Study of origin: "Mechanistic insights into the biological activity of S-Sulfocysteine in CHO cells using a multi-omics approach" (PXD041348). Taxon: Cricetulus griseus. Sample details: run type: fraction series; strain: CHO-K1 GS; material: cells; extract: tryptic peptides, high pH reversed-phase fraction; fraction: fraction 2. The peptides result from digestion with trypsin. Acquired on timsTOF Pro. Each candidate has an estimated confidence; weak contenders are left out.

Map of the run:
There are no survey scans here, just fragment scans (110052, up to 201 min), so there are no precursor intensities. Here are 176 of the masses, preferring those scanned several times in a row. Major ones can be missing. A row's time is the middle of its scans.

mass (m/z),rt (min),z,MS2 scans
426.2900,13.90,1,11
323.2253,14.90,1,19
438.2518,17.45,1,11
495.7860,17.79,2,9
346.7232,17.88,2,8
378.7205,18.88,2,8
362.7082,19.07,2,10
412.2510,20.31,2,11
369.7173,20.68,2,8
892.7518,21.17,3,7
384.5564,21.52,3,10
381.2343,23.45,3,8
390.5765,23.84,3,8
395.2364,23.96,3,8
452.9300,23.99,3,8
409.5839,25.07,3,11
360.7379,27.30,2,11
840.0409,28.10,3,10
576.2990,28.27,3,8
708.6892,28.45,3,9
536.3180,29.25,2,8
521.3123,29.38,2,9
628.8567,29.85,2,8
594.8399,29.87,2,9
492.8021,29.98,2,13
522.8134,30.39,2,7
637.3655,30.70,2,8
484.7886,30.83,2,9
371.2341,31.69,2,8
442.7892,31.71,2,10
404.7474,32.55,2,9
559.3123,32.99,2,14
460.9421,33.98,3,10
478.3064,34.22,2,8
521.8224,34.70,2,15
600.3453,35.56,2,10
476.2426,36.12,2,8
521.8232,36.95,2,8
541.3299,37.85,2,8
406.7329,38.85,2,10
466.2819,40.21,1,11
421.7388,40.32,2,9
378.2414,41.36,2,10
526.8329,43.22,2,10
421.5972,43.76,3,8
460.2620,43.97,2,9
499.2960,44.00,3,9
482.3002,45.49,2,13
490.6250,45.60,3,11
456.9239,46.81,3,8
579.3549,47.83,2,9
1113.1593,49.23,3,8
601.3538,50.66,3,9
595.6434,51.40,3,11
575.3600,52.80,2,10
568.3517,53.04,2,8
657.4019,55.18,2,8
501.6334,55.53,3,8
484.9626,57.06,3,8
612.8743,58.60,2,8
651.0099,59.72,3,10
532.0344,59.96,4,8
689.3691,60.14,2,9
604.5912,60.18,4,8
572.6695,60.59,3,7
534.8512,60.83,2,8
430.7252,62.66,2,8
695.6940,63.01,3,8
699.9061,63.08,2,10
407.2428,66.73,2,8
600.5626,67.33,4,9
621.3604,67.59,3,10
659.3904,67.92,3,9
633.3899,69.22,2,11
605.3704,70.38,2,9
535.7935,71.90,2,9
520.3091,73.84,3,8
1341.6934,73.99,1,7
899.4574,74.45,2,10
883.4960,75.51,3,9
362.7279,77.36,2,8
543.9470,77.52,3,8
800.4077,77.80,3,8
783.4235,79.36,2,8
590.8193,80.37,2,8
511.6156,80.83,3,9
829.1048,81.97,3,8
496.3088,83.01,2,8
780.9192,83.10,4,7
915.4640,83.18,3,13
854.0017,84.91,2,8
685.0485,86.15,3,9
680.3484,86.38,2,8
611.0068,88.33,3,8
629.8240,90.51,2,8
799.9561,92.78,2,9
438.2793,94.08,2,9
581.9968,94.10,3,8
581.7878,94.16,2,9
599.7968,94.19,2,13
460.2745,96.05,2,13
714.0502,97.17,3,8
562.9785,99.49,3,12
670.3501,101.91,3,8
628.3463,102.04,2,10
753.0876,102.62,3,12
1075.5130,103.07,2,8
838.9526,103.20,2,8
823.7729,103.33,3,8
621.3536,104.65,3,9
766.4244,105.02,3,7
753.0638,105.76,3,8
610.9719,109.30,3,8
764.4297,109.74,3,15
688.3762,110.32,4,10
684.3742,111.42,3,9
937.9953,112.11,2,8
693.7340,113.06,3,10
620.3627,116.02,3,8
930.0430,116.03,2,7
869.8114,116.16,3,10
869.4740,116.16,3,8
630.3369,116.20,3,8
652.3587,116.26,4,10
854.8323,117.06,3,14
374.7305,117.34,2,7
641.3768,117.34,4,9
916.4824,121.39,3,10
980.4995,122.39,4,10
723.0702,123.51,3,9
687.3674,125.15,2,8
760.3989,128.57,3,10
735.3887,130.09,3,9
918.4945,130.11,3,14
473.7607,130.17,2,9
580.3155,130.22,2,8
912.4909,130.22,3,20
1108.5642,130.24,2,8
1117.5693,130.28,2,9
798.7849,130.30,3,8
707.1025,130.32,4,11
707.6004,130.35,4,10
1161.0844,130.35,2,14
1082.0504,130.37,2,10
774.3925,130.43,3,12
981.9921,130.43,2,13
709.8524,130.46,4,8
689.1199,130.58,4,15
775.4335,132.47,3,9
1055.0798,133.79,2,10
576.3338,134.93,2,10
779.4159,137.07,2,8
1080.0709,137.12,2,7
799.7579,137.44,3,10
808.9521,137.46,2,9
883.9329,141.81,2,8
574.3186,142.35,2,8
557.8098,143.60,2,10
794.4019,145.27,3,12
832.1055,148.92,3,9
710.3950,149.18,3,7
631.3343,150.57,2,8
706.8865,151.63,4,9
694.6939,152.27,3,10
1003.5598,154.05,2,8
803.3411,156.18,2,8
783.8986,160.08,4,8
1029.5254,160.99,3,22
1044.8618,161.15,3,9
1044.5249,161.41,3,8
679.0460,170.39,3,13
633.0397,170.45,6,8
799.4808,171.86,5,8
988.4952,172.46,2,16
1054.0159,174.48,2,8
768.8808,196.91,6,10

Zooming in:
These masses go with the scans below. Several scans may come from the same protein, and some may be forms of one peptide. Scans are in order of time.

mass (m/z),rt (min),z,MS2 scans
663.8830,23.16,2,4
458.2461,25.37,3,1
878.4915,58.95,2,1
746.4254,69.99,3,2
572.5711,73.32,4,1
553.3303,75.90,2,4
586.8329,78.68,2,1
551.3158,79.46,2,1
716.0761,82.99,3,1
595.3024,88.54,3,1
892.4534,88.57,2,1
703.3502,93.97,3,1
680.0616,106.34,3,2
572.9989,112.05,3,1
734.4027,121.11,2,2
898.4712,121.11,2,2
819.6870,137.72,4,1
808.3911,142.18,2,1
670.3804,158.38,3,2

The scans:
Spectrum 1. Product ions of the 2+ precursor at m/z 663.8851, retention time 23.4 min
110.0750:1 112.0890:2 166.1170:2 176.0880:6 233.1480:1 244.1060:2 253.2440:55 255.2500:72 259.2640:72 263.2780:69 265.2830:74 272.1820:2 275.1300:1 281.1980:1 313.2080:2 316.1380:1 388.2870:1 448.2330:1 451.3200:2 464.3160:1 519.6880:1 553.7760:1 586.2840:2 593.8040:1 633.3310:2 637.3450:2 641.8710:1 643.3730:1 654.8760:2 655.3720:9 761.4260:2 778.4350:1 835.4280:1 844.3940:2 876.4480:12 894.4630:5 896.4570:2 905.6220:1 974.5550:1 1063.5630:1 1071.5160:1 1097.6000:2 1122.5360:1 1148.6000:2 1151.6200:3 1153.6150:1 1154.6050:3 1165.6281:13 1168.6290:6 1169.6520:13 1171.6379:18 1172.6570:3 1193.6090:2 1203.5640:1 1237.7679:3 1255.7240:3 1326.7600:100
Suggested sequence: unassigned

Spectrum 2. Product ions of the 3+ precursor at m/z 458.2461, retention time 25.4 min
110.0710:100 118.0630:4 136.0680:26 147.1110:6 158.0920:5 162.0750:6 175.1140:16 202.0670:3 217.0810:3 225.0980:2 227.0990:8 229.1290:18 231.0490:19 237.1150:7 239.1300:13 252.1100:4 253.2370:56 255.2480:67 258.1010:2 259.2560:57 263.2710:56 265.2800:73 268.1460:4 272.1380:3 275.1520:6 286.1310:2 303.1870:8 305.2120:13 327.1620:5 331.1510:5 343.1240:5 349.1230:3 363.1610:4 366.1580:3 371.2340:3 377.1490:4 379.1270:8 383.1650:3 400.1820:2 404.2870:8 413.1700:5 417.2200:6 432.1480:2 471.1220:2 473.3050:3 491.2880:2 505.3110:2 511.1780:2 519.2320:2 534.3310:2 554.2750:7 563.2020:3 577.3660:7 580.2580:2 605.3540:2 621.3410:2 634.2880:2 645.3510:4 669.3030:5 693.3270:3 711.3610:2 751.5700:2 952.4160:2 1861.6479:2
Suggested sequence: (+304.21)-VSNVDHNQR, 99%
From: Large ribosomal subunit protein uL2m (H671_1g1515, A0A061ILV1)
Labelled peaks:
110.0710 100 imm. H
118.0630 4 ?
136.0680 26 ?
147.1110 6 ?
158.0920 5 y1-NH3
162.0750 6 ?
175.1140 16 ?
202.0670 3 ?
217.0810 3 ?
225.0980 2 ?
227.0990 8 ?
229.1290 18 ?
231.0490 19 ?
237.1150 7 ?
239.1300 13 ?
252.1100 4 ?
253.2370 56 ?
255.2480 67 ?
258.1010 2 ?
259.2560 57 ?
263.2710 56 ?
265.2800 73 ?
268.1460 4 ?
272.1380 3 ?
275.1520 6 ?
286.1310 2 ?
303.1870 8 ?
305.2120 13 intact tag
327.1620 5 ?
331.1510 5 ?
343.1240 5 ?
349.1230 3 ?
363.1610 4 ?
366.1580 3 ?
371.2340 3 ?
377.1490 4 ?
379.1270 8 ?
383.1650 3 ?
400.1820 2 ?
404.2870 8 b1
413.1700 5 ?
417.2200 6 y3
432.1480 2 ?
471.1220 2 ?
473.3050 3 b2-H2O
491.2880 2 ?
505.3110 2 ?
511.1780 2 ?
519.2320 2 ?
534.3310 2 ?
554.2750 7 y4
563.2020 3 ?
577.3660 7 a3
580.2580 2 ?
605.3540 2 b3
621.3410 2 ?
634.2880 2 ?
645.3510 4 ?
669.3030 5 y5
693.3270 3 ?
711.3610 2 ?
751.5700 2 ?
952.4160 2 y8-NH3
1861.6479 2 ?

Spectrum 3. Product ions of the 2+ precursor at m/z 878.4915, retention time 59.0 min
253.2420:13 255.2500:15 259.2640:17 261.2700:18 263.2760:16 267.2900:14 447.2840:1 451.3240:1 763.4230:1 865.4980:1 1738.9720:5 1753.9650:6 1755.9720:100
Suggested sequence: (+304.21)-AASQTQAEDVK(+304.21), 85%
From: Isocitrate dehydrogenase [NAD] subunit, mitochondrial (Idh3b, G3H450)
Labelled peaks:
253.2420 13 ?
255.2500 15 ?
259.2640 17 ?
261.2700 18 ?
263.2760 16 ?
267.2900 14 ?
447.2840 1 b2
451.3240 1 y1
763.4230 1 b5
865.4980 1 y5
1738.9720 5 ?
1753.9650 6 ?
1755.9720 100 parent

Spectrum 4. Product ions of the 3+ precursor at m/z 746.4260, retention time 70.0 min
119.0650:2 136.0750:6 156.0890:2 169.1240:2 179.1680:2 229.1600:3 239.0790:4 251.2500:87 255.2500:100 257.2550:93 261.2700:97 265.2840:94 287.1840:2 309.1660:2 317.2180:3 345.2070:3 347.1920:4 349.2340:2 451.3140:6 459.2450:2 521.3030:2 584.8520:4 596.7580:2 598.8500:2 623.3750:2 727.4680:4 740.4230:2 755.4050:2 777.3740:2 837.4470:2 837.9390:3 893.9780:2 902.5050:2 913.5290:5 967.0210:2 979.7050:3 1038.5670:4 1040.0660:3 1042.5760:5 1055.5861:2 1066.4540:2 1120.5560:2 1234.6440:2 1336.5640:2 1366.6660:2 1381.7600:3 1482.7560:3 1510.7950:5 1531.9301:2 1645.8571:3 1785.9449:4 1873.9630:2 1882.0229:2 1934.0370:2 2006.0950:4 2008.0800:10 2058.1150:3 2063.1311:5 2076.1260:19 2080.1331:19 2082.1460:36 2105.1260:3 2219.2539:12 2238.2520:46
Suggested sequence: (+304.21)-EK(+304.21)NSQEGEYIK(+304.21), 90%
From: Echinoderm microtubule-associated protein-like 4 (Eml4, A0A8C2QCD9)
Labelled peaks:
119.0650 2 ?
136.0750 6 imm. Y
156.0890 2 ?
169.1240 2 ?
179.1680 2 ?
229.1600 3 ?
239.0790 4 ?
251.2500 87 ?
255.2500 100 ?
257.2550 93 ?
261.2700 97 ?
265.2840 94 ?
287.1840 2 ?
309.1660 2 ?
317.2180 3 ?
345.2070 3 ?
347.1920 4 ?
349.2340 2 ?
451.3140 6 y1
459.2450 2 ?
521.3030 2 ?
584.8520 4 ?
596.7580 2 ?
598.8500 2 ?
623.3750 2 ?
727.4680 4 y3
740.4230 2 parent-H2O^3
755.4050 2 ?
777.3740 2 ?
837.4470 2 b9^2
837.9390 3 ?
893.9780 2 b10^2
902.5050 2 y10^2
913.5290 5 y5
967.0210 2 ?
979.7050 3 ?
1038.5670 4 ?
1040.0660 3 ?
1042.5760 5 y6
1055.5861 2 ?
1066.4540 2 ?
1120.5560 2 ?
1234.6440 2 ?
1336.5640 2 ?
1366.6660 2 ?
1381.7600 3 b7
1482.7560 3 ?
1510.7950 5 b8
1531.9301 2 ?
1645.8571 3 ?
1785.9449 4 ?
1873.9630 2 ?
1882.0229 2 ?
1934.0370 2 ?
2006.0950 4 ?
2008.0800 10 ?
2058.1150 3 ?
2063.1311 5 ?
2076.1260 19 ?
2080.1331 19 ?
2082.1460 36 ?
2105.1260 3 ?
2219.2539 12 ?
2238.2520 46 ?

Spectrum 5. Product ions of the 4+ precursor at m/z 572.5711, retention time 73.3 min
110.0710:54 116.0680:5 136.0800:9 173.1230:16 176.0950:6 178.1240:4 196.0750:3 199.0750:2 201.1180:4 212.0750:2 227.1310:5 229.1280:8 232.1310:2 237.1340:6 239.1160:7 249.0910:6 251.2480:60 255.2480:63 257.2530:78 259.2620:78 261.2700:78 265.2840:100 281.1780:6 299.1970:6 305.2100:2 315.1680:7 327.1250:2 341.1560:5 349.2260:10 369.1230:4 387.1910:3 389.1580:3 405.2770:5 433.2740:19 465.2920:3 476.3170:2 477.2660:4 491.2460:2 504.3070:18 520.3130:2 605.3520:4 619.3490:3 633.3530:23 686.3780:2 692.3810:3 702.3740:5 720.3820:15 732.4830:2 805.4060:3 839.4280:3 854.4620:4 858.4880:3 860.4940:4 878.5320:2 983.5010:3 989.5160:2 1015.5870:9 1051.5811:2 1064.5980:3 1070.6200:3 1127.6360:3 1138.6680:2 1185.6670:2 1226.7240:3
Suggested sequence: (+304.21)-QAESIDNPLHEAAK(+304.21)R, 90%
From: Osteoclast-stimulating factor 1 (Ostf1, G3ICW1)
Labelled peaks:
110.0710 54 imm. H
116.0680 5 ?
136.0800 9 ?
173.1230 16 ?
176.0950 6 ?
178.1240 4 ?
196.0750 3 ?
199.0750 2 ?
201.1180 4 ?
212.0750 2 ?
227.1310 5 ?
229.1280 8 ?
232.1310 2 ?
237.1340 6 ?
239.1160 7 ?
249.0910 6 ?
251.2480 60 ?
255.2480 63 ?
257.2530 78 ?
259.2620 78 ?
261.2700 78 ?
265.2840 100 ?
281.1780 6 ?
299.1970 6 ?
305.2100 2 intact tag
315.1680 7 ?
327.1250 2 ?
341.1560 5 ?
349.2260 10 ?
369.1230 4 ?
387.1910 3 ?
389.1580 3 ?
405.2770 5 a1
433.2740 19 b1
465.2920 3 ?
476.3170 2 a2
477.2660 4 ?
491.2460 2 ?
504.3070 18 b2
520.3130 2 ?
605.3520 4 a3
619.3490 3 ?
633.3530 23 b3
686.3780 2 ?
692.3810 3 a4
702.3740 5 b4-H2O
720.3820 15 b4
732.4830 2 ?
805.4060 3 b12^2
839.4280 3 ?
854.4620 4 ?
858.4880 3 ?
860.4940 4 ?
878.5320 2 y5
983.5010 3 ?
989.5160 2 ?
1015.5870 9 y6
1051.5811 2 ?
1064.5980 3 ?
1070.6200 3 ?
1127.6360 3 ?
1138.6680 2 ?
1185.6670 2 ?
1226.7240 3 ?

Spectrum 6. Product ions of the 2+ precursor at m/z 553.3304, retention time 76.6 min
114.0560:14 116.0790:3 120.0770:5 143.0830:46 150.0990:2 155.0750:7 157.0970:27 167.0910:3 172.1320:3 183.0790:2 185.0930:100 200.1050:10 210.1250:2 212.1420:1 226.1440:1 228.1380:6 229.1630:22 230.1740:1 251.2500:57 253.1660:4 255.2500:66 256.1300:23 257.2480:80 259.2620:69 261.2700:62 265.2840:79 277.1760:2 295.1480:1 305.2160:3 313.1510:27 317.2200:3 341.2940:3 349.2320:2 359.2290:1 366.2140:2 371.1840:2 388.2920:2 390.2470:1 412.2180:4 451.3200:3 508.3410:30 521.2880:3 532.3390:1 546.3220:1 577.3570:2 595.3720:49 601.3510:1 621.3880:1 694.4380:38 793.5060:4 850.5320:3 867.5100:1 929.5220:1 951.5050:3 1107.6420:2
Suggested sequence: (+42.01)-AAAGVVSGK(+304.21), 99%
From: TBC1 domain family member 15 (Tbc1d15, A0A8C2MJC3)
Labelled peaks:
114.0560 14 b1
116.0790 3 ?
120.0770 5 ?
143.0830 46 ?
150.0990 2 ?
155.0750 7 ?
157.0970 27 a2
167.0910 3 ?
172.1320 3 ?
183.0790 2 ?
185.0930 100 b2
200.1050 10 int AAG
210.1250 2 ?
212.1420 1 ?
226.1440 1 ?
228.1380 6 a3
229.1630 22 ?
230.1740 1 ?
251.2500 57 ?
253.1660 4 ?
255.2500 66 ?
256.1300 23 b3
257.2480 80 ?
259.2620 69 ?
261.2700 62 ?
265.2840 79 ?
277.1760 2 ?
295.1480 1 ?
305.2160 3 intact tag
313.1510 27 b4
317.2200 3 ?
341.2940 3 ?
349.2320 2 ?
359.2290 1 ?
366.2140 2 ?
371.1840 2 ?
388.2920 2 ?
390.2470 1 ?
412.2180 4 b5
451.3200 3 y1
508.3410 30 y2
521.2880 3 ?
532.3390 1 ?
546.3220 1 ?
577.3570 2 y3-H2O
595.3720 49 y3
601.3510 1 ?
621.3880 1 ?
694.4380 38 y4
793.5060 4 y5
850.5320 3 y6
867.5100 1 ?
929.5220 1 ?
951.5050 3 ?
1107.6420 2 ?

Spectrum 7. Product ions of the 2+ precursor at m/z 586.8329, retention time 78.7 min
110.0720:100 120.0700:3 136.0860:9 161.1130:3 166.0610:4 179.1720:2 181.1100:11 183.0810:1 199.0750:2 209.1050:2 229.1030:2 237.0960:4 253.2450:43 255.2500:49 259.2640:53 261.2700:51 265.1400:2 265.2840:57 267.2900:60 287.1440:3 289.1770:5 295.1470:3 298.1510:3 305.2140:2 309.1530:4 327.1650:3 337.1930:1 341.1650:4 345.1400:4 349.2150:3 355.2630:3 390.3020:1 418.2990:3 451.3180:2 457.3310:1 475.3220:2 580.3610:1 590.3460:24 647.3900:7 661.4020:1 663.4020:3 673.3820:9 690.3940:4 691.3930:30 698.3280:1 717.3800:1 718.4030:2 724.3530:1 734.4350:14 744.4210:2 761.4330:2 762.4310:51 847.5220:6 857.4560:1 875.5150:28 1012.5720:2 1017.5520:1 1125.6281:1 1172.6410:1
Suggested sequence: (+304.21)-LGDTALHAA, 99%
From: Osteoclast-stimulating factor 1 (Ostf1, G3ICW1)
Labelled peaks:
110.0720 100 imm. H
120.0700 3 ?
136.0860 9 ?
161.1130 3 ?
166.0610 4 ?
179.1720 2 ?
181.1100 11 ?
183.0810 1 ?
199.0750 2 ?
209.1050 2 ?
229.1030 2 ?
237.0960 4 ?
253.2450 43 ?
255.2500 49 ?
259.2640 53 ?
261.2700 51 ?
265.1400 2 ?
265.2840 57 ?
267.2900 60 ?
287.1440 3 ?
289.1770 5 ?
295.1470 3 ?
298.1510 3 y3
305.2140 2 intact tag
309.1530 4 ?
327.1650 3 ?
337.1930 1 ?
341.1650 4 ?
345.1400 4 int GDTA
349.2150 3 ?
355.2630 3 ?
390.3020 1 a1
418.2990 3 b1
451.3180 2 ?
457.3310 1 ?
475.3220 2 b2
580.3610 1 ?
590.3460 24 b3
647.3900 7 ?
661.4020 1 ?
663.4020 3 a4
673.3820 9 b4-H2O
690.3940 4 ?
691.3930 30 b4
698.3280 1 ?
717.3800 1 ?
718.4030 2 ?
724.3530 1 ?
734.4350 14 a5
744.4210 2 b5-H2O
761.4330 2 ?
762.4310 51 b5
847.5220 6 a6
857.4560 1 ?
875.5150 28 b6
1012.5720 2 b7
1017.5520 1 ?
1125.6281 1 ?
1172.6410 1 ?

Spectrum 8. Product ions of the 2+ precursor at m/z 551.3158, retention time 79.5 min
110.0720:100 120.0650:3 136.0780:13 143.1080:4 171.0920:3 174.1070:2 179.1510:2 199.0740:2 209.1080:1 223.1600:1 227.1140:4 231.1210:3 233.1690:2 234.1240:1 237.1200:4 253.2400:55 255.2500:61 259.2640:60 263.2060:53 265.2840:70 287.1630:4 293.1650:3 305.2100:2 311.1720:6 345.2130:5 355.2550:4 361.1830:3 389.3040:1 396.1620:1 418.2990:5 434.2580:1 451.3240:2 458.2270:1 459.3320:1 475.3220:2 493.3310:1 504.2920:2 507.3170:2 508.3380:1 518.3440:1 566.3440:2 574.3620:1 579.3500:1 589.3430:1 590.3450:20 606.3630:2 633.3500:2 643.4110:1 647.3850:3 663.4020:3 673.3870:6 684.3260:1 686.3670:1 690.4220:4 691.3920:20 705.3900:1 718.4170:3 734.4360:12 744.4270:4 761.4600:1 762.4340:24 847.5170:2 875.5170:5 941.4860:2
Against scan 7, this peptide measures about 71.03 Da lighter. Recurring here: that scan's b1, b2, b3, b4, b5 and b6. Shifted by that mass: scan 7's y3 to 227.1140 (y2 here).
Suggested sequence: (+304.21)-LGDTALHA, 98%
From: Osteoclast-stimulating factor 1 (Ostf1, G3ICW1)
Labelled peaks:
110.0720 100 imm. H
120.0650 3 ?
136.0780 13 ?
143.1080 4 ?
171.0920 3 ?
174.1070 2 ?
179.1510 2 ?
199.0740 2 ?
209.1080 1 ?
223.1600 1 ?
227.1140 4 y2
231.1210 3 ?
233.1690 2 ?
234.1240 1 ?
237.1200 4 ?
253.2400 55 ?
255.2500 61 ?
259.2640 60 ?
263.2060 53 ?
265.2840 70 ?
287.1630 4 ?
293.1650 3 ?
305.2100 2 ?
311.1720 6 ?
345.2130 5 ?
355.2550 4 ?
361.1830 3 ?
389.3040 1 ?
396.1620 1 ?
418.2990 5 b1
434.2580 1 ?
451.3240 2 ?
458.2270 1 ?
459.3320 1 ?
475.3220 2 b2
493.3310 1 ?
504.2920 2 ?
507.3170 2 ?
508.3380 1 ?
518.3440 1 ?
566.3440 2 ?
574.3620 1 ?
579.3500 1 ?
589.3430 1 ?
590.3450 20 b3
606.3630 2 ?
633.3500 2 ?
643.4110 1 ?
647.3850 3 ?
663.4020 3 a4
673.3870 6 b4-H2O
684.3260 1 y7
686.3670 1 ?
690.4220 4 ?
691.3920 20 b4
705.3900 1 ?
718.4170 3 ?
734.4360 12 a5
744.4270 4 b5-H2O
761.4600 1 ?
762.4340 24 b5
847.5170 2 a6
875.5170 5 b6
941.4860 2 ?

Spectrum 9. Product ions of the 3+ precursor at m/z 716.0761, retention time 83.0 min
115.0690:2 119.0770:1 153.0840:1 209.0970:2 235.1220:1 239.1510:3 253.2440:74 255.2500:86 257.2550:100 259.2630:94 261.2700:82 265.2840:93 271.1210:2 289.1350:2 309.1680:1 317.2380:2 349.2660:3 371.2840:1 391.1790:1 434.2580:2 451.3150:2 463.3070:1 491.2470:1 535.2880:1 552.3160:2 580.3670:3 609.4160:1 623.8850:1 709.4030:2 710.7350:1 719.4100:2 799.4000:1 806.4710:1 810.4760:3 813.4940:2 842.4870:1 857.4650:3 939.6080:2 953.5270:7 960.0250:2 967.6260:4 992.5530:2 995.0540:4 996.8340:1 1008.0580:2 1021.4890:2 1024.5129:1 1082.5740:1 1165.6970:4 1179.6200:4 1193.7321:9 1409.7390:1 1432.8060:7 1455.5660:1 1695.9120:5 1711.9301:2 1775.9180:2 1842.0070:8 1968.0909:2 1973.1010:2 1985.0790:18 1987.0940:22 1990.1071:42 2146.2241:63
Suggested sequence: (+304.21)-ETK(+304.21)PEPFEEK(+304.21), 90%
From: Large ribosomal subunit protein uL2m (H671_1g1515, A0A061ILV1)
Labelled peaks:
115.0690 2 ?
119.0770 1 ?
153.0840 1 ?
209.0970 2 ?
235.1220 1 ?
239.1510 3 ?
253.2440 74 ?
255.2500 86 ?
257.2550 100 ?
259.2630 94 ?
261.2700 82 ?
265.2840 93 ?
271.1210 2 ?
289.1350 2 ?
309.1680 1 ?
317.2380 2 ?
349.2660 3 ?
371.2840 1 ?
391.1790 1 ?
434.2580 2 b1
451.3150 2 y1
463.3070 1 ?
491.2470 1 ?
535.2880 1 ?
552.3160 2 ?
580.3670 3 y2
609.4160 1 ?
623.8850 1 ?
709.4030 2 y3
710.7350 1 ?
719.4100 2 b7^2
799.4000 1 ?
806.4710 1 y8^2
810.4760 3 ?
813.4940 2 ?
842.4870 1 ?
857.4650 3 ?
939.6080 2 a3
953.5270 7 y5
960.0250 2 ?
967.6260 4 b3
992.5530 2 ?
995.0540 4 ?
996.8340 1 ?
1008.0580 2 ?
1021.4890 2 ?
1024.5129 1 ?
1082.5740 1 y6
1165.6970 4 ?
1179.6200 4 y7
1193.7321 9 ?
1409.7390 1 ?
1432.8060 7 ?
1455.5660 1 ?
1695.9120 5 b9
1711.9301 2 ?
1775.9180 2 ?
1842.0070 8 ?
1968.0909 2 ?
1973.1010 2 ?
1985.0790 18 ?
1987.0940 22 ?
1990.1071 42 ?
2146.2241 63 parent

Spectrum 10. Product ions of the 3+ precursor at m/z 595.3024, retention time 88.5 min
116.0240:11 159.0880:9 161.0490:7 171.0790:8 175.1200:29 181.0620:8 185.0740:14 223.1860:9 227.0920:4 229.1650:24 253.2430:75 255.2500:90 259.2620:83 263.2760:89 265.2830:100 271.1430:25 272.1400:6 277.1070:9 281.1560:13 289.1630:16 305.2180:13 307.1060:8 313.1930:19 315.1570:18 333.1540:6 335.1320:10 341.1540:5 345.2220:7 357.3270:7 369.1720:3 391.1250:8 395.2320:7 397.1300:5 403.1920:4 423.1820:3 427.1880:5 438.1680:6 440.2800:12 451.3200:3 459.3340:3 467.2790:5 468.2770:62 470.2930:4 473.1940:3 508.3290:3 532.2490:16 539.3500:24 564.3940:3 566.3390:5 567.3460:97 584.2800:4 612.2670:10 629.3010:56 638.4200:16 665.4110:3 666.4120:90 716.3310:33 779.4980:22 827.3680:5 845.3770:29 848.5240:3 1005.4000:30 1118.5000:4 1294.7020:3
Suggested sequence: (+304.21)-YVVLC(+57.02)ESPQDNR, 99%
From: TBC1 domain family member 15 (Tbc1d15, A0A8C2MJC3)
Labelled peaks:
116.0240 11 ?
159.0880 9 ?
161.0490 7 ?
171.0790 8 ?
175.1200 29 y1
181.0620 8 ?
185.0740 14 ?
223.1860 9 ?
227.0920 4 ?
229.1650 24 ?
253.2430 75 ?
255.2500 90 ?
259.2620 83 ?
263.2760 89 ?
265.2830 100 ?
271.1430 25 ?
272.1400 6 y2-NH3
277.1070 9 ?
281.1560 13 ?
289.1630 16 y2
305.2180 13 ?
307.1060 8 ?
313.1930 19 ?
315.1570 18 y5^2
333.1540 6 ?
335.1320 10 ?
341.1540 5 ?
345.2220 7 ?
357.3270 7 ?
369.1720 3 ?
391.1250 8 ?
395.2320 7 ?
397.1300 5 ?
403.1920 4 ?
423.1820 3 ?
427.1880 5 ?
438.1680 6 ?
440.2800 12 a1
451.3200 3 ?
459.3340 3 ?
467.2790 5 ?
468.2770 62 b1
470.2930 4 ?
473.1940 3 ?
508.3290 3 ?
532.2490 16 y4
539.3500 24 a2
564.3940 3 ?
566.3390 5 ?
567.3460 97 b2
584.2800 4 ?
612.2670 10 y5-NH3
629.3010 56 y5
638.4200 16 a3
665.4110 3 ?
666.4120 90 b3
716.3310 33 y6
779.4980 22 b4
827.3680 5 y7-H2O
845.3770 29 y7
848.5240 3 ?
1005.4000 30 y8
1118.5000 4 y9
1294.7020 3 ?

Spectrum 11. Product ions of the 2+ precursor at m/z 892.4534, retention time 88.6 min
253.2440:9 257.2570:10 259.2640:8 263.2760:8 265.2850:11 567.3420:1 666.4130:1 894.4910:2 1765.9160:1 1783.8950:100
Suggested sequence: (+304.21)-YVVLC(+57.02)ESPQDNR, 60%
From: TBC1 domain family member 15 (Tbc1d15, A0A8C2MJC3), if the peptide is right
Labelled peaks:
253.2440 9 ?
257.2570 10 ?
259.2640 8 ?
263.2760 8 ?
265.2850 11 ?
567.3420 1 b2
666.4130 1 b3
894.4910 2 ?
1765.9160 1 ?
1783.8950 100 parent

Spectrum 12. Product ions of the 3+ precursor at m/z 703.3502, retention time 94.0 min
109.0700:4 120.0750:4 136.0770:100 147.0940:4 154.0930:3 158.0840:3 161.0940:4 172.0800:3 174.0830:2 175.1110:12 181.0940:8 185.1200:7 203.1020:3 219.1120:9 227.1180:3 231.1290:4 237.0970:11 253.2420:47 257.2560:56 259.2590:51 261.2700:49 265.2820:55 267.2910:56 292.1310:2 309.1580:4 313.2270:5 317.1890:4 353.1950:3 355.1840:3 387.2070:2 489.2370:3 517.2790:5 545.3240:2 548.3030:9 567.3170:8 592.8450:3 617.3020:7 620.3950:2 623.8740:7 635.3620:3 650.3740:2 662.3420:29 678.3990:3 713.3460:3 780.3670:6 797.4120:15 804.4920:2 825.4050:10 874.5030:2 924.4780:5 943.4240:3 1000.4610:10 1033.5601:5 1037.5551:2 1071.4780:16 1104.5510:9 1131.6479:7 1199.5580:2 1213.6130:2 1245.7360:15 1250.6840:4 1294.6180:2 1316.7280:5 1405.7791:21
Suggested sequence: (+304.21)-ENNYVIAGYYQANER, 99%
From: MPN domain-containing protein (A0A8C2MY42)
Labelled peaks:
109.0700 4 ?
120.0750 4 ?
136.0770 100 imm. Y
147.0940 4 ?
154.0930 3 ?
158.0840 3 ?
161.0940 4 ?
172.0800 3 ?
174.0830 2 ?
175.1110 12 ?
181.0940 8 ?
185.1200 7 ?
203.1020 3 ?
219.1120 9 ?
227.1180 3 ?
231.1290 4 ?
237.0970 11 ?
253.2420 47 ?
257.2560 56 ?
259.2590 51 ?
261.2700 49 ?
265.2820 55 ?
267.2910 56 ?
292.1310 2 int AGY
309.1580 4 y5^2
313.2270 5 ?
317.1890 4 ?
353.1950 3 ?
355.1840 3 ?
387.2070 2 ?
489.2370 3 y4
517.2790 5 ?
545.3240 2 ?
548.3030 9 b2
567.3170 8 ?
592.8450 3 ?
617.3020 7 y5
620.3950 2 ?
623.8740 7 ?
635.3620 3 ?
650.3740 2 ?
662.3420 29 b3
678.3990 3 ?
713.3460 3 ?
780.3670 6 y6
797.4120 15 a4
804.4920 2 ?
825.4050 10 b4
874.5030 2 ?
924.4780 5 b5
943.4240 3 y7
1000.4610 10 y8
1033.5601 5 ?
1037.5551 2 b6
1071.4780 16 y9
1104.5510 9 ?
1131.6479 7 ?
1199.5580 2 ?
1213.6130 2 ?
1245.7360 15 ?
1250.6840 4 ?
1294.6180 2 ?
1316.7280 5 ?
1405.7791 21 ?

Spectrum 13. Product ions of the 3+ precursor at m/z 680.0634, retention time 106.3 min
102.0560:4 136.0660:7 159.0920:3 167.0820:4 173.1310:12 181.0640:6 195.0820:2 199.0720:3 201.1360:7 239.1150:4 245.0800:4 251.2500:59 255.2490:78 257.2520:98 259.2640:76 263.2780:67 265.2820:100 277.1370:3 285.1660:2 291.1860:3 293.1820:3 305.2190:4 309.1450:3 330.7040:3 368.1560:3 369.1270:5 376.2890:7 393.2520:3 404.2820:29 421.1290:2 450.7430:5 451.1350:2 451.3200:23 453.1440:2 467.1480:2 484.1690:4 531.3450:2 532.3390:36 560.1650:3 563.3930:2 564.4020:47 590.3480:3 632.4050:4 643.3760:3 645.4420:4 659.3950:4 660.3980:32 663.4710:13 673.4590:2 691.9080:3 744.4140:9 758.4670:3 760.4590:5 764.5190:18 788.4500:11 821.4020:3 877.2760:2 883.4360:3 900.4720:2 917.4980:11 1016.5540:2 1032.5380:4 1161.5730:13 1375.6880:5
Suggested sequence: (+304.21)-VQQQEDEITVLK(+304.21), 99%
From: Echinoderm microtubule-associated protein-like 4 (Eml4, A0A8C2QCD9)
Labelled peaks:
102.0560 4 imm. E
136.0660 7 ?
159.0920 3 ?
167.0820 4 ?
173.1310 12 ?
181.0640 6 ?
195.0820 2 ?
199.0720 3 ?
201.1360 7 ?
239.1150 4 ?
245.0800 4 ?
251.2500 59 ?
255.2490 78 ?
257.2520 98 ?
259.2640 76 ?
263.2780 67 ?
265.2820 100 ?
277.1370 3 ?
285.1660 2 ?
291.1860 3 ?
293.1820 3 ?
305.2190 4 ?
309.1450 3 ?
330.7040 3 ?
368.1560 3 ?
369.1270 5 ?
376.2890 7 a1
393.2520 3 ?
404.2820 29 b1
421.1290 2 ?
450.7430 5 ?
451.1350 2 ?
451.3200 23 y1
453.1440 2 ?
467.1480 2 ?
484.1690 4 ?
531.3450 2 ?
532.3390 36 b2
560.1650 3 ?
563.3930 2 ?
564.4020 47 y2
590.3480 3 ?
632.4050 4 a3
643.3760 3 b3-NH3
645.4420 4 ?
659.3950 4 ?
660.3980 32 b3
663.4710 13 y3
673.4590 2 ?
691.9080 3 ?
744.4140 9 ?
758.4670 3 ?
760.4590 5 a4
764.5190 18 y4
788.4500 11 b4
821.4020 3 ?
877.2760 2 ?
883.4360 3 ?
900.4720 2 b5-NH3
917.4980 11 b5
1016.5540 2 ?
1032.5380 4 ?
1161.5730 13 b7
1375.6880 5 b9

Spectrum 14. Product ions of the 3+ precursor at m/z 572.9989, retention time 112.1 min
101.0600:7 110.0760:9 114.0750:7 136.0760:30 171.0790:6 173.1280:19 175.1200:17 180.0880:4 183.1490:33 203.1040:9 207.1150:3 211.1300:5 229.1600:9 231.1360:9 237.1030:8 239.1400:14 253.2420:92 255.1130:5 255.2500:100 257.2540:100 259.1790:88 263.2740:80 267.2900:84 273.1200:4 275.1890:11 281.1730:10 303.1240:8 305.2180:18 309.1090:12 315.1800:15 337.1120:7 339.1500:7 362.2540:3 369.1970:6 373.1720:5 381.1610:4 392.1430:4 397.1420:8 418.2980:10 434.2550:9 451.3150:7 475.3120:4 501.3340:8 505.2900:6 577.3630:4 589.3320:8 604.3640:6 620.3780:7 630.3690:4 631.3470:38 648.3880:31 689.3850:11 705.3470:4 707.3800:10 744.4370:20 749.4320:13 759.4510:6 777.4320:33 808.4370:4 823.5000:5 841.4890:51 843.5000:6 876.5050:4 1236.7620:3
Suggested sequence: (+304.21)-LTEEVPLGQSIAR, 99%
From: E3 ubiquitin-protein ligase RNF31 (Rnf31, G3HDE2)
Labelled peaks:
101.0600 7 ?
110.0760 9 ?
114.0750 7 ?
136.0760 30 ?
171.0790 6 ?
173.1280 19 ?
175.1200 17 y1
180.0880 4 ?
183.1490 33 ?
203.1040 9 ?
207.1150 3 ?
211.1300 5 ?
229.1600 9 ?
231.1360 9 ?
237.1030 8 ?
239.1400 14 ?
253.2420 92 ?
255.1130 5 ?
255.2500 100 ?
257.2540 100 ?
259.1790 88 ?
263.2740 80 ?
267.2900 84 ?
273.1200 4 ?
275.1890 11 ?
281.1730 10 ?
303.1240 8 ?
305.2180 18 ?
309.1090 12 ?
315.1800 15 ?
337.1120 7 ?
339.1500 7 ?
362.2540 3 ?
369.1970 6 ?
373.1720 5 ?
381.1610 4 ?
392.1430 4 ?
397.1420 8 ?
418.2980 10 b1
434.2550 9 ?
451.3150 7 ?
475.3120 4 ?
501.3340 8 b2-H2O
505.2900 6 ?
577.3630 4 ?
589.3320 8 ?
604.3640 6 ?
620.3780 7 ?
630.3690 4 ?
631.3470 38 y6
648.3880 31 b3
689.3850 11 ?
705.3470 4 ?
707.3800 10 ?
744.4370 20 y7
749.4320 13 a4
759.4510 6 ?
777.4320 33 b4
808.4370 4 ?
823.5000 5 ?
841.4890 51 y8
843.5000 6 ?
876.5050 4 b5
1236.7620 3 ?

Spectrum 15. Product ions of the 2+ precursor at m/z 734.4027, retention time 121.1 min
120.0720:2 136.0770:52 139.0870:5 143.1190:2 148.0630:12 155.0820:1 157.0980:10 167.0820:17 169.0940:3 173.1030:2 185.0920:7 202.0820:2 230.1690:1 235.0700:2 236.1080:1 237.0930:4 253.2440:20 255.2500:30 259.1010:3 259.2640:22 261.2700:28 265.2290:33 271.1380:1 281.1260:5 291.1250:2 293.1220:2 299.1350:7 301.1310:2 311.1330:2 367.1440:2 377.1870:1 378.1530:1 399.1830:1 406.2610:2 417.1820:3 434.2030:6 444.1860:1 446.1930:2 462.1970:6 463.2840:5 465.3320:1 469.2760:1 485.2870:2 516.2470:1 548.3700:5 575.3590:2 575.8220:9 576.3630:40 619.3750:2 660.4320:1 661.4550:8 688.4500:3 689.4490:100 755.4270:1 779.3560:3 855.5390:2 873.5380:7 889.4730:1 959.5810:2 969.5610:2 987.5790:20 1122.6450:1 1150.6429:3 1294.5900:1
Suggested sequence: (+304.21)-TGLIPSNYVAE, 99%
From: Osteoclast-stimulating factor 1 (Ostf1, G3ICW1)
Labelled peaks:
120.0720 2 ?
136.0770 52 imm. Y
139.0870 5 ?
143.1190 2 ?
148.0630 12 y1
155.0820 1 ?
157.0980 10 int PS-CO
167.0820 17 int PS-H2O
169.0940 3 ?
173.1030 2 ?
185.0920 7 int PS
202.0820 2 int SN
230.1690 1 ?
235.0700 2 ?
236.1080 1 ?
237.0930 4 ?
253.2440 20 ?
255.2500 30 ?
259.1010 3 ?
259.2640 22 ?
261.2700 28 ?
265.2290 33 ?
271.1380 1 ?
281.1260 5 int PSN-H2O
291.1250 2 ?
293.1220 2 ?
299.1350 7 int PSN
301.1310 2 ?
311.1330 2 ?
367.1440 2 ?
377.1870 1 ?
378.1530 1 ?
399.1830 1 ?
406.2610 2 b1
417.1820 3 ?
434.2030 6 ?
444.1860 1 ?
446.1930 2 ?
462.1970 6 int PSNY
463.2840 5 b2
465.3320 1 ?
469.2760 1 ?
485.2870 2 ?
516.2470 1 ?
548.3700 5 a3
575.3590 2 ?
575.8220 9 ?
576.3630 40 b3
619.3750 2 ?
660.4320 1 ?
661.4550 8 a4
688.4500 3 ?
689.4490 100 b4
755.4270 1 ?
779.3560 3 y7
855.5390 2 ?
873.5380 7 b6
889.4730 1 ?
959.5810 2 a7
969.5610 2 b7-H2O
987.5790 20 b7
1122.6450 1 a8
1150.6429 3 b8
1294.5900 1 ?

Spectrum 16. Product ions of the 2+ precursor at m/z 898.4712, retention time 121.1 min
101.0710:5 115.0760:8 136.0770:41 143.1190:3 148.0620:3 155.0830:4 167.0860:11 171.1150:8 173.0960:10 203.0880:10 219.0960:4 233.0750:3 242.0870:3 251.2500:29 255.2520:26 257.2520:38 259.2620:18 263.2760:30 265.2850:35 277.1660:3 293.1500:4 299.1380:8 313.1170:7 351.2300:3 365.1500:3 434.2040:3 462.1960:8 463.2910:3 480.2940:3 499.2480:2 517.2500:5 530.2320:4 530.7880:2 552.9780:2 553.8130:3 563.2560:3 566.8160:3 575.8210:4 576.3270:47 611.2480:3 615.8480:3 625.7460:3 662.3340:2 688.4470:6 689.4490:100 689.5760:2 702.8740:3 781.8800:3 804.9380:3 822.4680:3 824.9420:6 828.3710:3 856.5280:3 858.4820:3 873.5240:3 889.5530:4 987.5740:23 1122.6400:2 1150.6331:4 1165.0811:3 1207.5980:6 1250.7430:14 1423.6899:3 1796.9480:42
Relative to scan 15, the neutral mass is about 328.14 Da heavier. The peaks in common include scan 15's b4, b6, b7, b8 and y1.
Suggested sequence: (+304.21)-TGLIPSNYVAEQAE, 99%
From: Osteoclast-stimulating factor 1 (Ostf1, G3ICW1)
Labelled peaks:
101.0710 5 imm. Q
115.0760 8 ?
136.0770 41 imm. Y
143.1190 3 ?
148.0620 3 y1
155.0830 4 ?
167.0860 11 ?
171.1150 8 ?
173.0960 10 ?
203.0880 10 ?
219.0960 4 y2
233.0750 3 ?
242.0870 3 ?
251.2500 29 ?
255.2520 26 ?
257.2520 38 ?
259.2620 18 ?
263.2760 30 ?
265.2850 35 ?
277.1660 3 ?
293.1500 4 ?
299.1380 8 ?
313.1170 7 ?
351.2300 3 ?
365.1500 3 ?
434.2040 3 ?
462.1960 8 int PSNY
463.2910 3 ?
480.2940 3 ?
499.2480 2 ?
517.2500 5 ?
530.2320 4 ?
530.7880 2 ?
552.9780 2 ?
553.8130 3 ?
563.2560 3 ?
566.8160 3 ?
575.8210 4 ?
576.3270 47 ?
611.2480 3 ?
615.8480 3 ?
625.7460 3 ?
662.3340 2 ?
688.4470 6 ?
689.4490 100 b4
689.5760 2 ?
702.8740 3 ?
781.8800 3 ?
804.9380 3 ?
822.4680 3 ?
824.9420 6 ?
828.3710 3 ?
856.5280 3 ?
858.4820 3 ?
873.5240 3 b6
889.5530 4 ?
987.5740 23 b7
1122.6400 2 a8
1150.6331 4 b8
1165.0811 3 ?
1207.5980 6 ?
1250.7430 14 ?
1423.6899 3 ?
1796.9480 42 ?

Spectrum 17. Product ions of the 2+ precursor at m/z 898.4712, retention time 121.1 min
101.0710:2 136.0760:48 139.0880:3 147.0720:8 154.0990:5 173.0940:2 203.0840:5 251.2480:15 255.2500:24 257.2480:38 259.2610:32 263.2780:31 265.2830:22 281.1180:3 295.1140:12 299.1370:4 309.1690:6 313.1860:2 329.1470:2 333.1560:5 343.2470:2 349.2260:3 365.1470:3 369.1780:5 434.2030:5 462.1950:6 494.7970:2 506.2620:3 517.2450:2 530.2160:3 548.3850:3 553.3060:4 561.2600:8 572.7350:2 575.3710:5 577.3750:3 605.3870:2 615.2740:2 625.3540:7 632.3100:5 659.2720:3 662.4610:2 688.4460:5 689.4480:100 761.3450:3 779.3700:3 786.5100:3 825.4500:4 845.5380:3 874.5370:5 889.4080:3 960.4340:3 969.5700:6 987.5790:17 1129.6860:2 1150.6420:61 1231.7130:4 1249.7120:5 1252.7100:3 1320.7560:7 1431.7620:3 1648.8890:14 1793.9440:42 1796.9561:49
Same precursor as scan 16 and at about the same time. Shared peaks include scan 16's b4, b7 and b8.
Suggested sequence: (+304.21)-TGLIPSNYVAEQAE, 99%
From: Osteoclast-stimulating factor 1 (Ostf1, G3ICW1)
Labelled peaks:
101.0710 2 imm. Q
136.0760 48 imm. Y
139.0880 3 ?
147.0720 8 ?
154.0990 5 ?
173.0940 2 ?
203.0840 5 ?
251.2480 15 ?
255.2500 24 ?
257.2480 38 ?
259.2610 32 ?
263.2780 31 ?
265.2830 22 ?
281.1180 3 ?
295.1140 12 ?
299.1370 4 int PSN
309.1690 6 ?
313.1860 2 ?
329.1470 2 y3-H2O
333.1560 5 ?
343.2470 2 ?
349.2260 3 ?
365.1470 3 int SNY
369.1780 5 ?
434.2030 5 ?
462.1950 6 int PSNY
494.7970 2 ?
506.2620 3 ?
517.2450 2 ?
530.2160 3 ?
548.3850 3 ?
553.3060 4 ?
561.2600 8 ?
572.7350 2 ?
575.3710 5 ?
577.3750 3 ?
605.3870 2 ?
615.2740 2 ?
625.3540 7 ?
632.3100 5 ?
659.2720 3 ?
662.4610 2 ?
688.4460 5 ?
689.4480 100 b4
761.3450 3 ?
779.3700 3 ?
786.5100 3 b5
825.4500 4 ?
845.5380 3 ?
874.5370 5 ?
889.4080 3 ?
960.4340 3 ?
969.5700 6 b7-H2O
987.5790 17 b7
1129.6860 2 ?
1150.6420 61 b8
1231.7130 4 b9-H2O
1249.7120 5 b9
1252.7100 3 ?
1320.7560 7 b10
1431.7620 3 ?
1648.8890 14 b13
1793.9440 42 ?
1796.9561 49 ?

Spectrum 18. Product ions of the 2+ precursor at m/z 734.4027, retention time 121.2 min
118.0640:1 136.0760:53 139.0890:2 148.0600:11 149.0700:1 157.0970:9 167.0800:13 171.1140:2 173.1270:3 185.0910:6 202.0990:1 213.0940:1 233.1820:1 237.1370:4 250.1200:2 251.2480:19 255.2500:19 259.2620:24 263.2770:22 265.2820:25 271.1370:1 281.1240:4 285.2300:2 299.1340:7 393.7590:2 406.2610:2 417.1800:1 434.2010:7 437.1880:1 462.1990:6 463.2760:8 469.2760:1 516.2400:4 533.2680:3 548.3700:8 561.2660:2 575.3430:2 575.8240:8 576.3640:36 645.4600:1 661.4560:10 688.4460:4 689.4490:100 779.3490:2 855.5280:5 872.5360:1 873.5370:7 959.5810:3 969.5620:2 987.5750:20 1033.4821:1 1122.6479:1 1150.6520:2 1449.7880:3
The same precursor as scan 15 and at about the same time. The peaks in common include that scan's b2, b3, b4, b6, b7, b8, y1 and y7.
Suggested sequence: (+304.21)-TGLIPSNYVAE, 99%
From: Osteoclast-stimulating factor 1 (Ostf1, G3ICW1)
Labelled peaks:
118.0640 1 ?
136.0760 53 imm. Y
139.0890 2 ?
148.0600 11 y1
149.0700 1 ?
157.0970 9 int PS-CO
167.0800 13 int PS-H2O
171.1140 2 int GL
173.1270 3 ?
185.0910 6 int PS
202.0990 1 ?
213.0940 1 ?
233.1820 1 ?
237.1370 4 ?
250.1200 2 ?
251.2480 19 ?
255.2500 19 ?
259.2620 24 ?
263.2770 22 ?
265.2820 25 ?
271.1370 1 ?
281.1240 4 int PSN-H2O
285.2300 2 ?
299.1340 7 int PSN
393.7590 2 ?
406.2610 2 b1
417.1800 1 ?
434.2010 7 ?
437.1880 1 ?
462.1990 6 int PSNY
463.2760 8 b2
469.2760 1 ?
516.2400 4 ?
533.2680 3 ?
548.3700 8 a3
561.2660 2 int PSNYV
575.3430 2 ?
575.8240 8 ?
576.3640 36 b3
645.4600 1 ?
661.4560 10 a4
688.4460 4 ?
689.4490 100 b4
779.3490 2 y7
855.5280 5 b6-H2O
872.5360 1 ?
873.5370 7 b6
959.5810 3 a7
969.5620 2 b7-H2O
987.5750 20 b7
1033.4821 1 ?
1122.6479 1 a8
1150.6520 2 b8
1449.7880 3 ?

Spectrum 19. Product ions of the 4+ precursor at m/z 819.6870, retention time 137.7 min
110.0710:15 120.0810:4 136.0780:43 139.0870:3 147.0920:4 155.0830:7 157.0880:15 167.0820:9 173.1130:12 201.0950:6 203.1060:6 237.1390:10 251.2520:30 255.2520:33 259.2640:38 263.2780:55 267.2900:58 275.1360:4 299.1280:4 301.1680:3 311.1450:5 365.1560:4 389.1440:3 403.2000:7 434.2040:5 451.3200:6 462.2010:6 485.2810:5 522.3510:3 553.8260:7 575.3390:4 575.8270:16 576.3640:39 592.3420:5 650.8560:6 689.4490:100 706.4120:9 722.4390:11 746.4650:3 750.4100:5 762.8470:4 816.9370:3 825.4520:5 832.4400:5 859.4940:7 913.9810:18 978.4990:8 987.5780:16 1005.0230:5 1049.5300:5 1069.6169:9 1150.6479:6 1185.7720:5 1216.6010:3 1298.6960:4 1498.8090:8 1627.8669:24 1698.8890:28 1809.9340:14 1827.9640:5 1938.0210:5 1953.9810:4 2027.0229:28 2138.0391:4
Compared with scan 16, the neutral mass is about 1479.79 Da heavier. The peaks in common include scan 16's b4, b7 and b8. Moved by the same mass: scan 16's y1 to 1627.8669 (y12 here), y2 to 1698.8890 (y13 here).
Suggested sequence: (+304.21)-TGLIPSNYVAEQAESIDNPLHEAAK(+304.21), 99%
From: Osteoclast-stimulating factor 1 (Ostf1, G3ICW1)
Labelled peaks:
110.0710 15 imm. H
120.0810 4 ?
136.0780 43 imm. Y
139.0870 3 ?
147.0920 4 ?
155.0830 7 ?
157.0880 15 ?
167.0820 9 ?
173.1130 12 ?
201.0950 6 ?
203.1060 6 ?
237.1390 10 ?
251.2520 30 ?
255.2520 33 ?
259.2640 38 ?
263.2780 55 ?
267.2900 58 ?
275.1360 4 ?
299.1280 4 ?
301.1680 3 ?
311.1450 5 ?
365.1560 4 ?
389.1440 3 ?
403.2000 7 ?
434.2040 5 ?
451.3200 6 y1
462.2010 6 ?
485.2810 5 ?
522.3510 3 y2
553.8260 7 ?
575.3390 4 ?
575.8270 16 ?
576.3640 39 b3
592.3420 5 y8^2
650.8560 6 ?
689.4490 100 b4
706.4120 9 ?
722.4390 11 y4
746.4650 3 ?
750.4100 5 ?
762.8470 4 ?
816.9370 3 ?
825.4520 5 ?
832.4400 5 ?
859.4940 7 y5
913.9810 18 y14^2
978.4990 8 y15^2
987.5780 16 b7
1005.0230 5 y16-H2O^2
1049.5300 5 ?
1069.6169 9 y7
1150.6479 6 b8
1185.7720 5 ?
1216.6010 3 ?
1298.6960 4 y9
1498.8090 8 y11
1627.8669 24 y12
1698.8890 28 y13
1809.9340 14 y14-NH3
1827.9640 5 ?
1938.0210 5 ?
1953.9810 4 ?
2027.0229 28 y16
2138.0391 4 ?

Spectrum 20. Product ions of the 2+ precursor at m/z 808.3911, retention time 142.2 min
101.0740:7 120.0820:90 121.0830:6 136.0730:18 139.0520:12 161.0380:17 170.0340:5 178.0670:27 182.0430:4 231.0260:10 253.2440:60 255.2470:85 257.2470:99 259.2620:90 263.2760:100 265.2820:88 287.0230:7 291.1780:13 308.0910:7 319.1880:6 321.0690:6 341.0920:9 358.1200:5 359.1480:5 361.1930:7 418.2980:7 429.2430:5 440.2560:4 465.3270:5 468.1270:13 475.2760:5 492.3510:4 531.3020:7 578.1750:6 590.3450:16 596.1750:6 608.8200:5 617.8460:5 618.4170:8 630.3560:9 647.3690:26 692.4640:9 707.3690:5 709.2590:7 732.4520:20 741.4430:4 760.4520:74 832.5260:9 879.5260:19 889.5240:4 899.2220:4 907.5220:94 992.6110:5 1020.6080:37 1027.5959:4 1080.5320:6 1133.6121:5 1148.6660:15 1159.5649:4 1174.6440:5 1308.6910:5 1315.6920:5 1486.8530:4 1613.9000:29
Suggested sequence: (+304.21)-LGDGLFLQC(+57.02)C(+57.02)E, 99%
From: Isocitrate dehydrogenase [NAD] subunit, mitochondrial (Idh3b, G3H450)
Labelled peaks:
101.0740 7 ?
120.0820 90 imm. F
121.0830 6 ?
136.0730 18 ?
139.0520 12 ?
161.0380 17 ?
170.0340 5 ?
178.0670 27 ?
182.0430 4 ?
231.0260 10 ?
253.2440 60 ?
255.2470 85 ?
257.2470 99 ?
259.2620 90 ?
263.2760 100 ?
265.2820 88 ?
287.0230 7 ?
291.1780 13 ?
308.0910 7 y2
319.1880 6 ?
321.0690 6 ?
341.0920 9 ?
358.1200 5 ?
359.1480 5 ?
361.1930 7 ?
418.2980 7 b1
429.2430 5 ?
440.2560 4 ?
465.3270 5 ?
468.1270 13 y3
475.2760 5 ?
492.3510 4 ?
531.3020 7 ?
578.1750 6 y4-H2O
590.3450 16 b3
596.1750 6 y4
608.8200 5 ?
617.8460 5 ?
618.4170 8 ?
630.3560 9 ?
647.3690 26 b4
692.4640 9 ?
707.3690 5 ?
709.2590 7 y5
732.4520 20 a5
741.4430 4 ?
760.4520 74 b5
832.5260 9 ?
879.5260 19 a6
889.5240 4 ?
899.2220 4 ?
907.5220 94 b6
992.6110 5 a7
1020.6080 37 b7
1027.5959 4 ?
1080.5320 6 ?
1133.6121 5 ?
1148.6660 15 b8
1159.5649 4 ?
1174.6440 5 ?
1308.6910 5 b9
1315.6920 5 ?
1486.8530 4 ?
1613.9000 29 ?

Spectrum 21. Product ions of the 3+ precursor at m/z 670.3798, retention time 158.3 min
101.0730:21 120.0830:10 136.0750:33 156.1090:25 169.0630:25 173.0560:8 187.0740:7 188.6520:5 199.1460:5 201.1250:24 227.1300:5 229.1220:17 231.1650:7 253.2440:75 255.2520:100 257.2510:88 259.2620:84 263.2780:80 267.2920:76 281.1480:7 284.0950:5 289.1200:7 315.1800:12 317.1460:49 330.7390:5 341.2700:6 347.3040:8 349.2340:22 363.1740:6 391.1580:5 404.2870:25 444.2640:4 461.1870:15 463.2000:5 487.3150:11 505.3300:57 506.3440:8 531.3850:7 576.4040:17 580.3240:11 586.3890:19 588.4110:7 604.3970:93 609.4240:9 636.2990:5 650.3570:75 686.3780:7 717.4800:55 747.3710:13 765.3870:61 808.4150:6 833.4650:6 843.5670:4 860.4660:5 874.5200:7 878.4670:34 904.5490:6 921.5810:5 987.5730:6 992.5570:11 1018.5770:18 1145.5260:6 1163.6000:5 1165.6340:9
Suggested sequence: (+304.21)-VTVLEGDILDAQYLR, 99%
From: 3 beta-hydroxysteroid dehydrogenase type 3 (LOC100770922, G3HP73)
Labelled peaks:
101.0730 21 ?
120.0830 10 ?
136.0750 33 imm. Y
156.1090 25 ?
169.0630 25 ?
173.0560 8 ?
187.0740 7 ?
188.6520 5 ?
199.1460 5 ?
201.1250 24 ?
227.1300 5 ?
229.1220 17 ?
231.1650 7 ?
253.2440 75 ?
255.2520 100 ?
257.2510 88 ?
259.2620 84 ?
263.2780 80 ?
267.2920 76 ?
281.1480 7 ?
284.0950 5 ?
289.1200 7 ?
315.1800 12 ?
317.1460 49 ?
330.7390 5 ?
341.2700 6 ?
347.3040 8 ?
349.2340 22 ?
363.1740 6 ?
391.1580 5 ?
404.2870 25 b1
444.2640 4 ?
461.1870 15 ?
463.2000 5 ?
487.3150 11 b2-H2O
505.3300 57 b2
506.3440 8 ?
531.3850 7 ?
576.4040 17 a3
580.3240 11 ?
586.3890 19 b3-H2O
588.4110 7 ?
604.3970 93 b3
609.4240 9 ?
636.2990 5 ?
650.3570 75 y5
686.3780 7 ?
717.4800 55 b4
747.3710 13 y6-H2O
765.3870 61 y6
808.4150 6 ?
833.4650 6 ?
843.5670 4 ?
860.4660 5 y7-H2O
874.5200 7 ?
878.4670 34 y7
904.5490 6 ?
921.5810 5 ?
987.5730 6 ?
992.5570 11 ?
1018.5770 18 b7
1145.5260 6 ?
1163.6000 5 y10
1165.6340 9 ?

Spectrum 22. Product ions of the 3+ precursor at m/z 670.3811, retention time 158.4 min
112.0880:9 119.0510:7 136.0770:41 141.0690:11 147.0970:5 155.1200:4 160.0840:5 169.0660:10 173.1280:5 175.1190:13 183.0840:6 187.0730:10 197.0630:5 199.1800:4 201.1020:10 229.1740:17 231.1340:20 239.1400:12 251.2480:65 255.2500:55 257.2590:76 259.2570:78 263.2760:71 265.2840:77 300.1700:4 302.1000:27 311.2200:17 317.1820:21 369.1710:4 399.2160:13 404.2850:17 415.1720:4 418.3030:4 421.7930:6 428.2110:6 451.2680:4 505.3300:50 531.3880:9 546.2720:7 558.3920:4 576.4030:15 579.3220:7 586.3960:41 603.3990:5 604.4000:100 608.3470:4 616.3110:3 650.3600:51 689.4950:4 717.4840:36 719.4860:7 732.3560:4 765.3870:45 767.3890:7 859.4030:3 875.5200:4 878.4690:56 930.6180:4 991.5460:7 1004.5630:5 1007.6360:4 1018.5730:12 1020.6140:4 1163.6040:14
Same precursor as scan 21 and at about the same time. Recurring here: scan 21's b2, b3, b4, b7, y5, y6, y7 and y10.
Suggested sequence: (+304.21)-VTVLEGDILDAQYLR, 99%
From: 3 beta-hydroxysteroid dehydrogenase type 3 (LOC100770922, G3HP73)
Labelled peaks:
112.0880 9 imm. R-NH3
119.0510 7 ?
136.0770 41 imm. Y
141.0690 11 ?
147.0970 5 ?
155.1200 4 ?
160.0840 5 ?
169.0660 10 ?
173.1280 5 ?
175.1190 13 y1
183.0840 6 ?
187.0730 10 int EG
197.0630 5 ?
199.1800 4 ?
201.1020 10 ?
229.1740 17 ?
231.1340 20 ?
239.1400 12 ?
251.2480 65 ?
255.2500 55 ?
257.2590 76 ?
259.2570 78 ?
263.2760 71 ?
265.2840 77 ?
300.1700 4 ?
302.1000 27 int EGD
311.2200 17 ?
317.1820 21 ?
369.1710 4 ?
399.2160 13 ?
404.2850 17 b1
415.1720 4 ?
418.3030 4 ?
421.7930 6 ?
428.2110 6 int LDAQ
451.2680 4 y3
505.3300 50 b2
531.3880 9 ?
546.2720 7 ?
558.3920 4 ?
576.4030 15 a3
579.3220 7 y4
586.3960 41 b3-H2O
603.3990 5 ?
604.4000 100 b3
608.3470 4 ?
616.3110 3 ?
650.3600 51 y5
689.4950 4 ?
717.4840 36 b4
719.4860 7 ?
732.3560 4 ?
765.3870 45 y6
767.3890 7 ?
859.4030 3 ?
875.5200 4 ?
878.4690 56 y7
930.6180 4 ?
991.5460 7 y8
1004.5630 5 ?
1007.6360 4 ?
1018.5730 12 b7
1020.6140 4 ?
1163.6040 14 y10

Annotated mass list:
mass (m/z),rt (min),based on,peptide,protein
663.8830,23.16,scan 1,unassigned,-
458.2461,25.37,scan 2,(+304.21)-VSNVDHNQR,Large ribosomal subunit protein uL2m (A0A061ILV1)
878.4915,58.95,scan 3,(+304.21)-AASQTQAEDVK(+304.21),Idh3b
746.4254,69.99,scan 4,(+304.21)-EK(+304.21)NSQEGEYIK(+304.21),Eml4
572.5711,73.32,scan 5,(+304.21)-QAESIDNPLHEAAK(+304.21)R,Ostf1
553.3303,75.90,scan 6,(+42.01)-AAAGVVSGK(+304.21),Tbc1d15
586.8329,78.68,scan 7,(+304.21)-LGDTALHAA,Ostf1
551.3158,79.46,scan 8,(+304.21)-LGDTALHA,Ostf1
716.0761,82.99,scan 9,(+304.21)-ETK(+304.21)PEPFEEK(+304.21),Large ribosomal subunit protein uL2m (A0A061ILV1)
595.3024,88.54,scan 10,(+304.21)-YVVLC(+57.02)ESPQDNR,Tbc1d15
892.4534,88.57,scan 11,(+304.21)-YVVLC(+57.02)ESPQDNR (uncertain),"Tbc1d15, if the peptide is right"
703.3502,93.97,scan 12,(+304.21)-ENNYVIAGYYQANER,MPN domain-containing protein (A0A8C2MY42)
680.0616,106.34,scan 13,(+304.21)-VQQQEDEITVLK(+304.21),Eml4
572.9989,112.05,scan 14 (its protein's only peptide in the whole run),(+304.21)-LTEEVPLGQSIAR,Rnf31 (rests on one peptide)
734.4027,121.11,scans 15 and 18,(+304.21)-TGLIPSNYVAE,Ostf1
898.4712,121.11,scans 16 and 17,(+304.21)-TGLIPSNYVAEQAE,Ostf1
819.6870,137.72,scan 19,(+304.21)-TGLIPSNYVAEQAESIDNPLHEAAK(+304.21),Ostf1
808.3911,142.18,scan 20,(+304.21)-LGDGLFLQC(+57.02)C(+57.02)E,Idh3b
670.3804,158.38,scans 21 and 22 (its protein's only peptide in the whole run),(+304.21)-VTVLEGDILDAQYLR,3 beta-hydroxysteroid dehydrogenase type 3 (G3HP73) (rests on one peptide)

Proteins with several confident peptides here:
- Scans 2 and 9: 2 peptides of Large ribosomal subunit protein uL2m (H671_1g1515, A0A061ILV1). These scans cover residues 114-123 and 251-259 of its 310 residues.
- Scans 3 and 20: 2 peptides of Isocitrate dehydrogenase [NAD] subunit, mitochondrial (Idh3b, G3H450). These scans cover residues 34-44 and 224-234 of its 385 residues.
- Scans 4 and 13: 2 peptides of Echinoderm microtubule-associated protein-like 4 (Eml4, A0A8C2QCD9). These scans cover residues 31-42 and 229-239 of its 988 residues.
- Scans 5, 7, 8, 15, 16, 17, 18 and 19: 6 peptides of Osteoclast-stimulating factor 1 (Ostf1, G3ICW1). These scans cover residues 58-83 and 139-147 of its 214 residues.
- Scans 6 and 10: 2 peptides of TBC1 domain family member 15 (Tbc1d15, A0A8C2MJC3). These scans cover residues 2-10 and 180-191 of its 673 residues. Scan 11 may belong here too.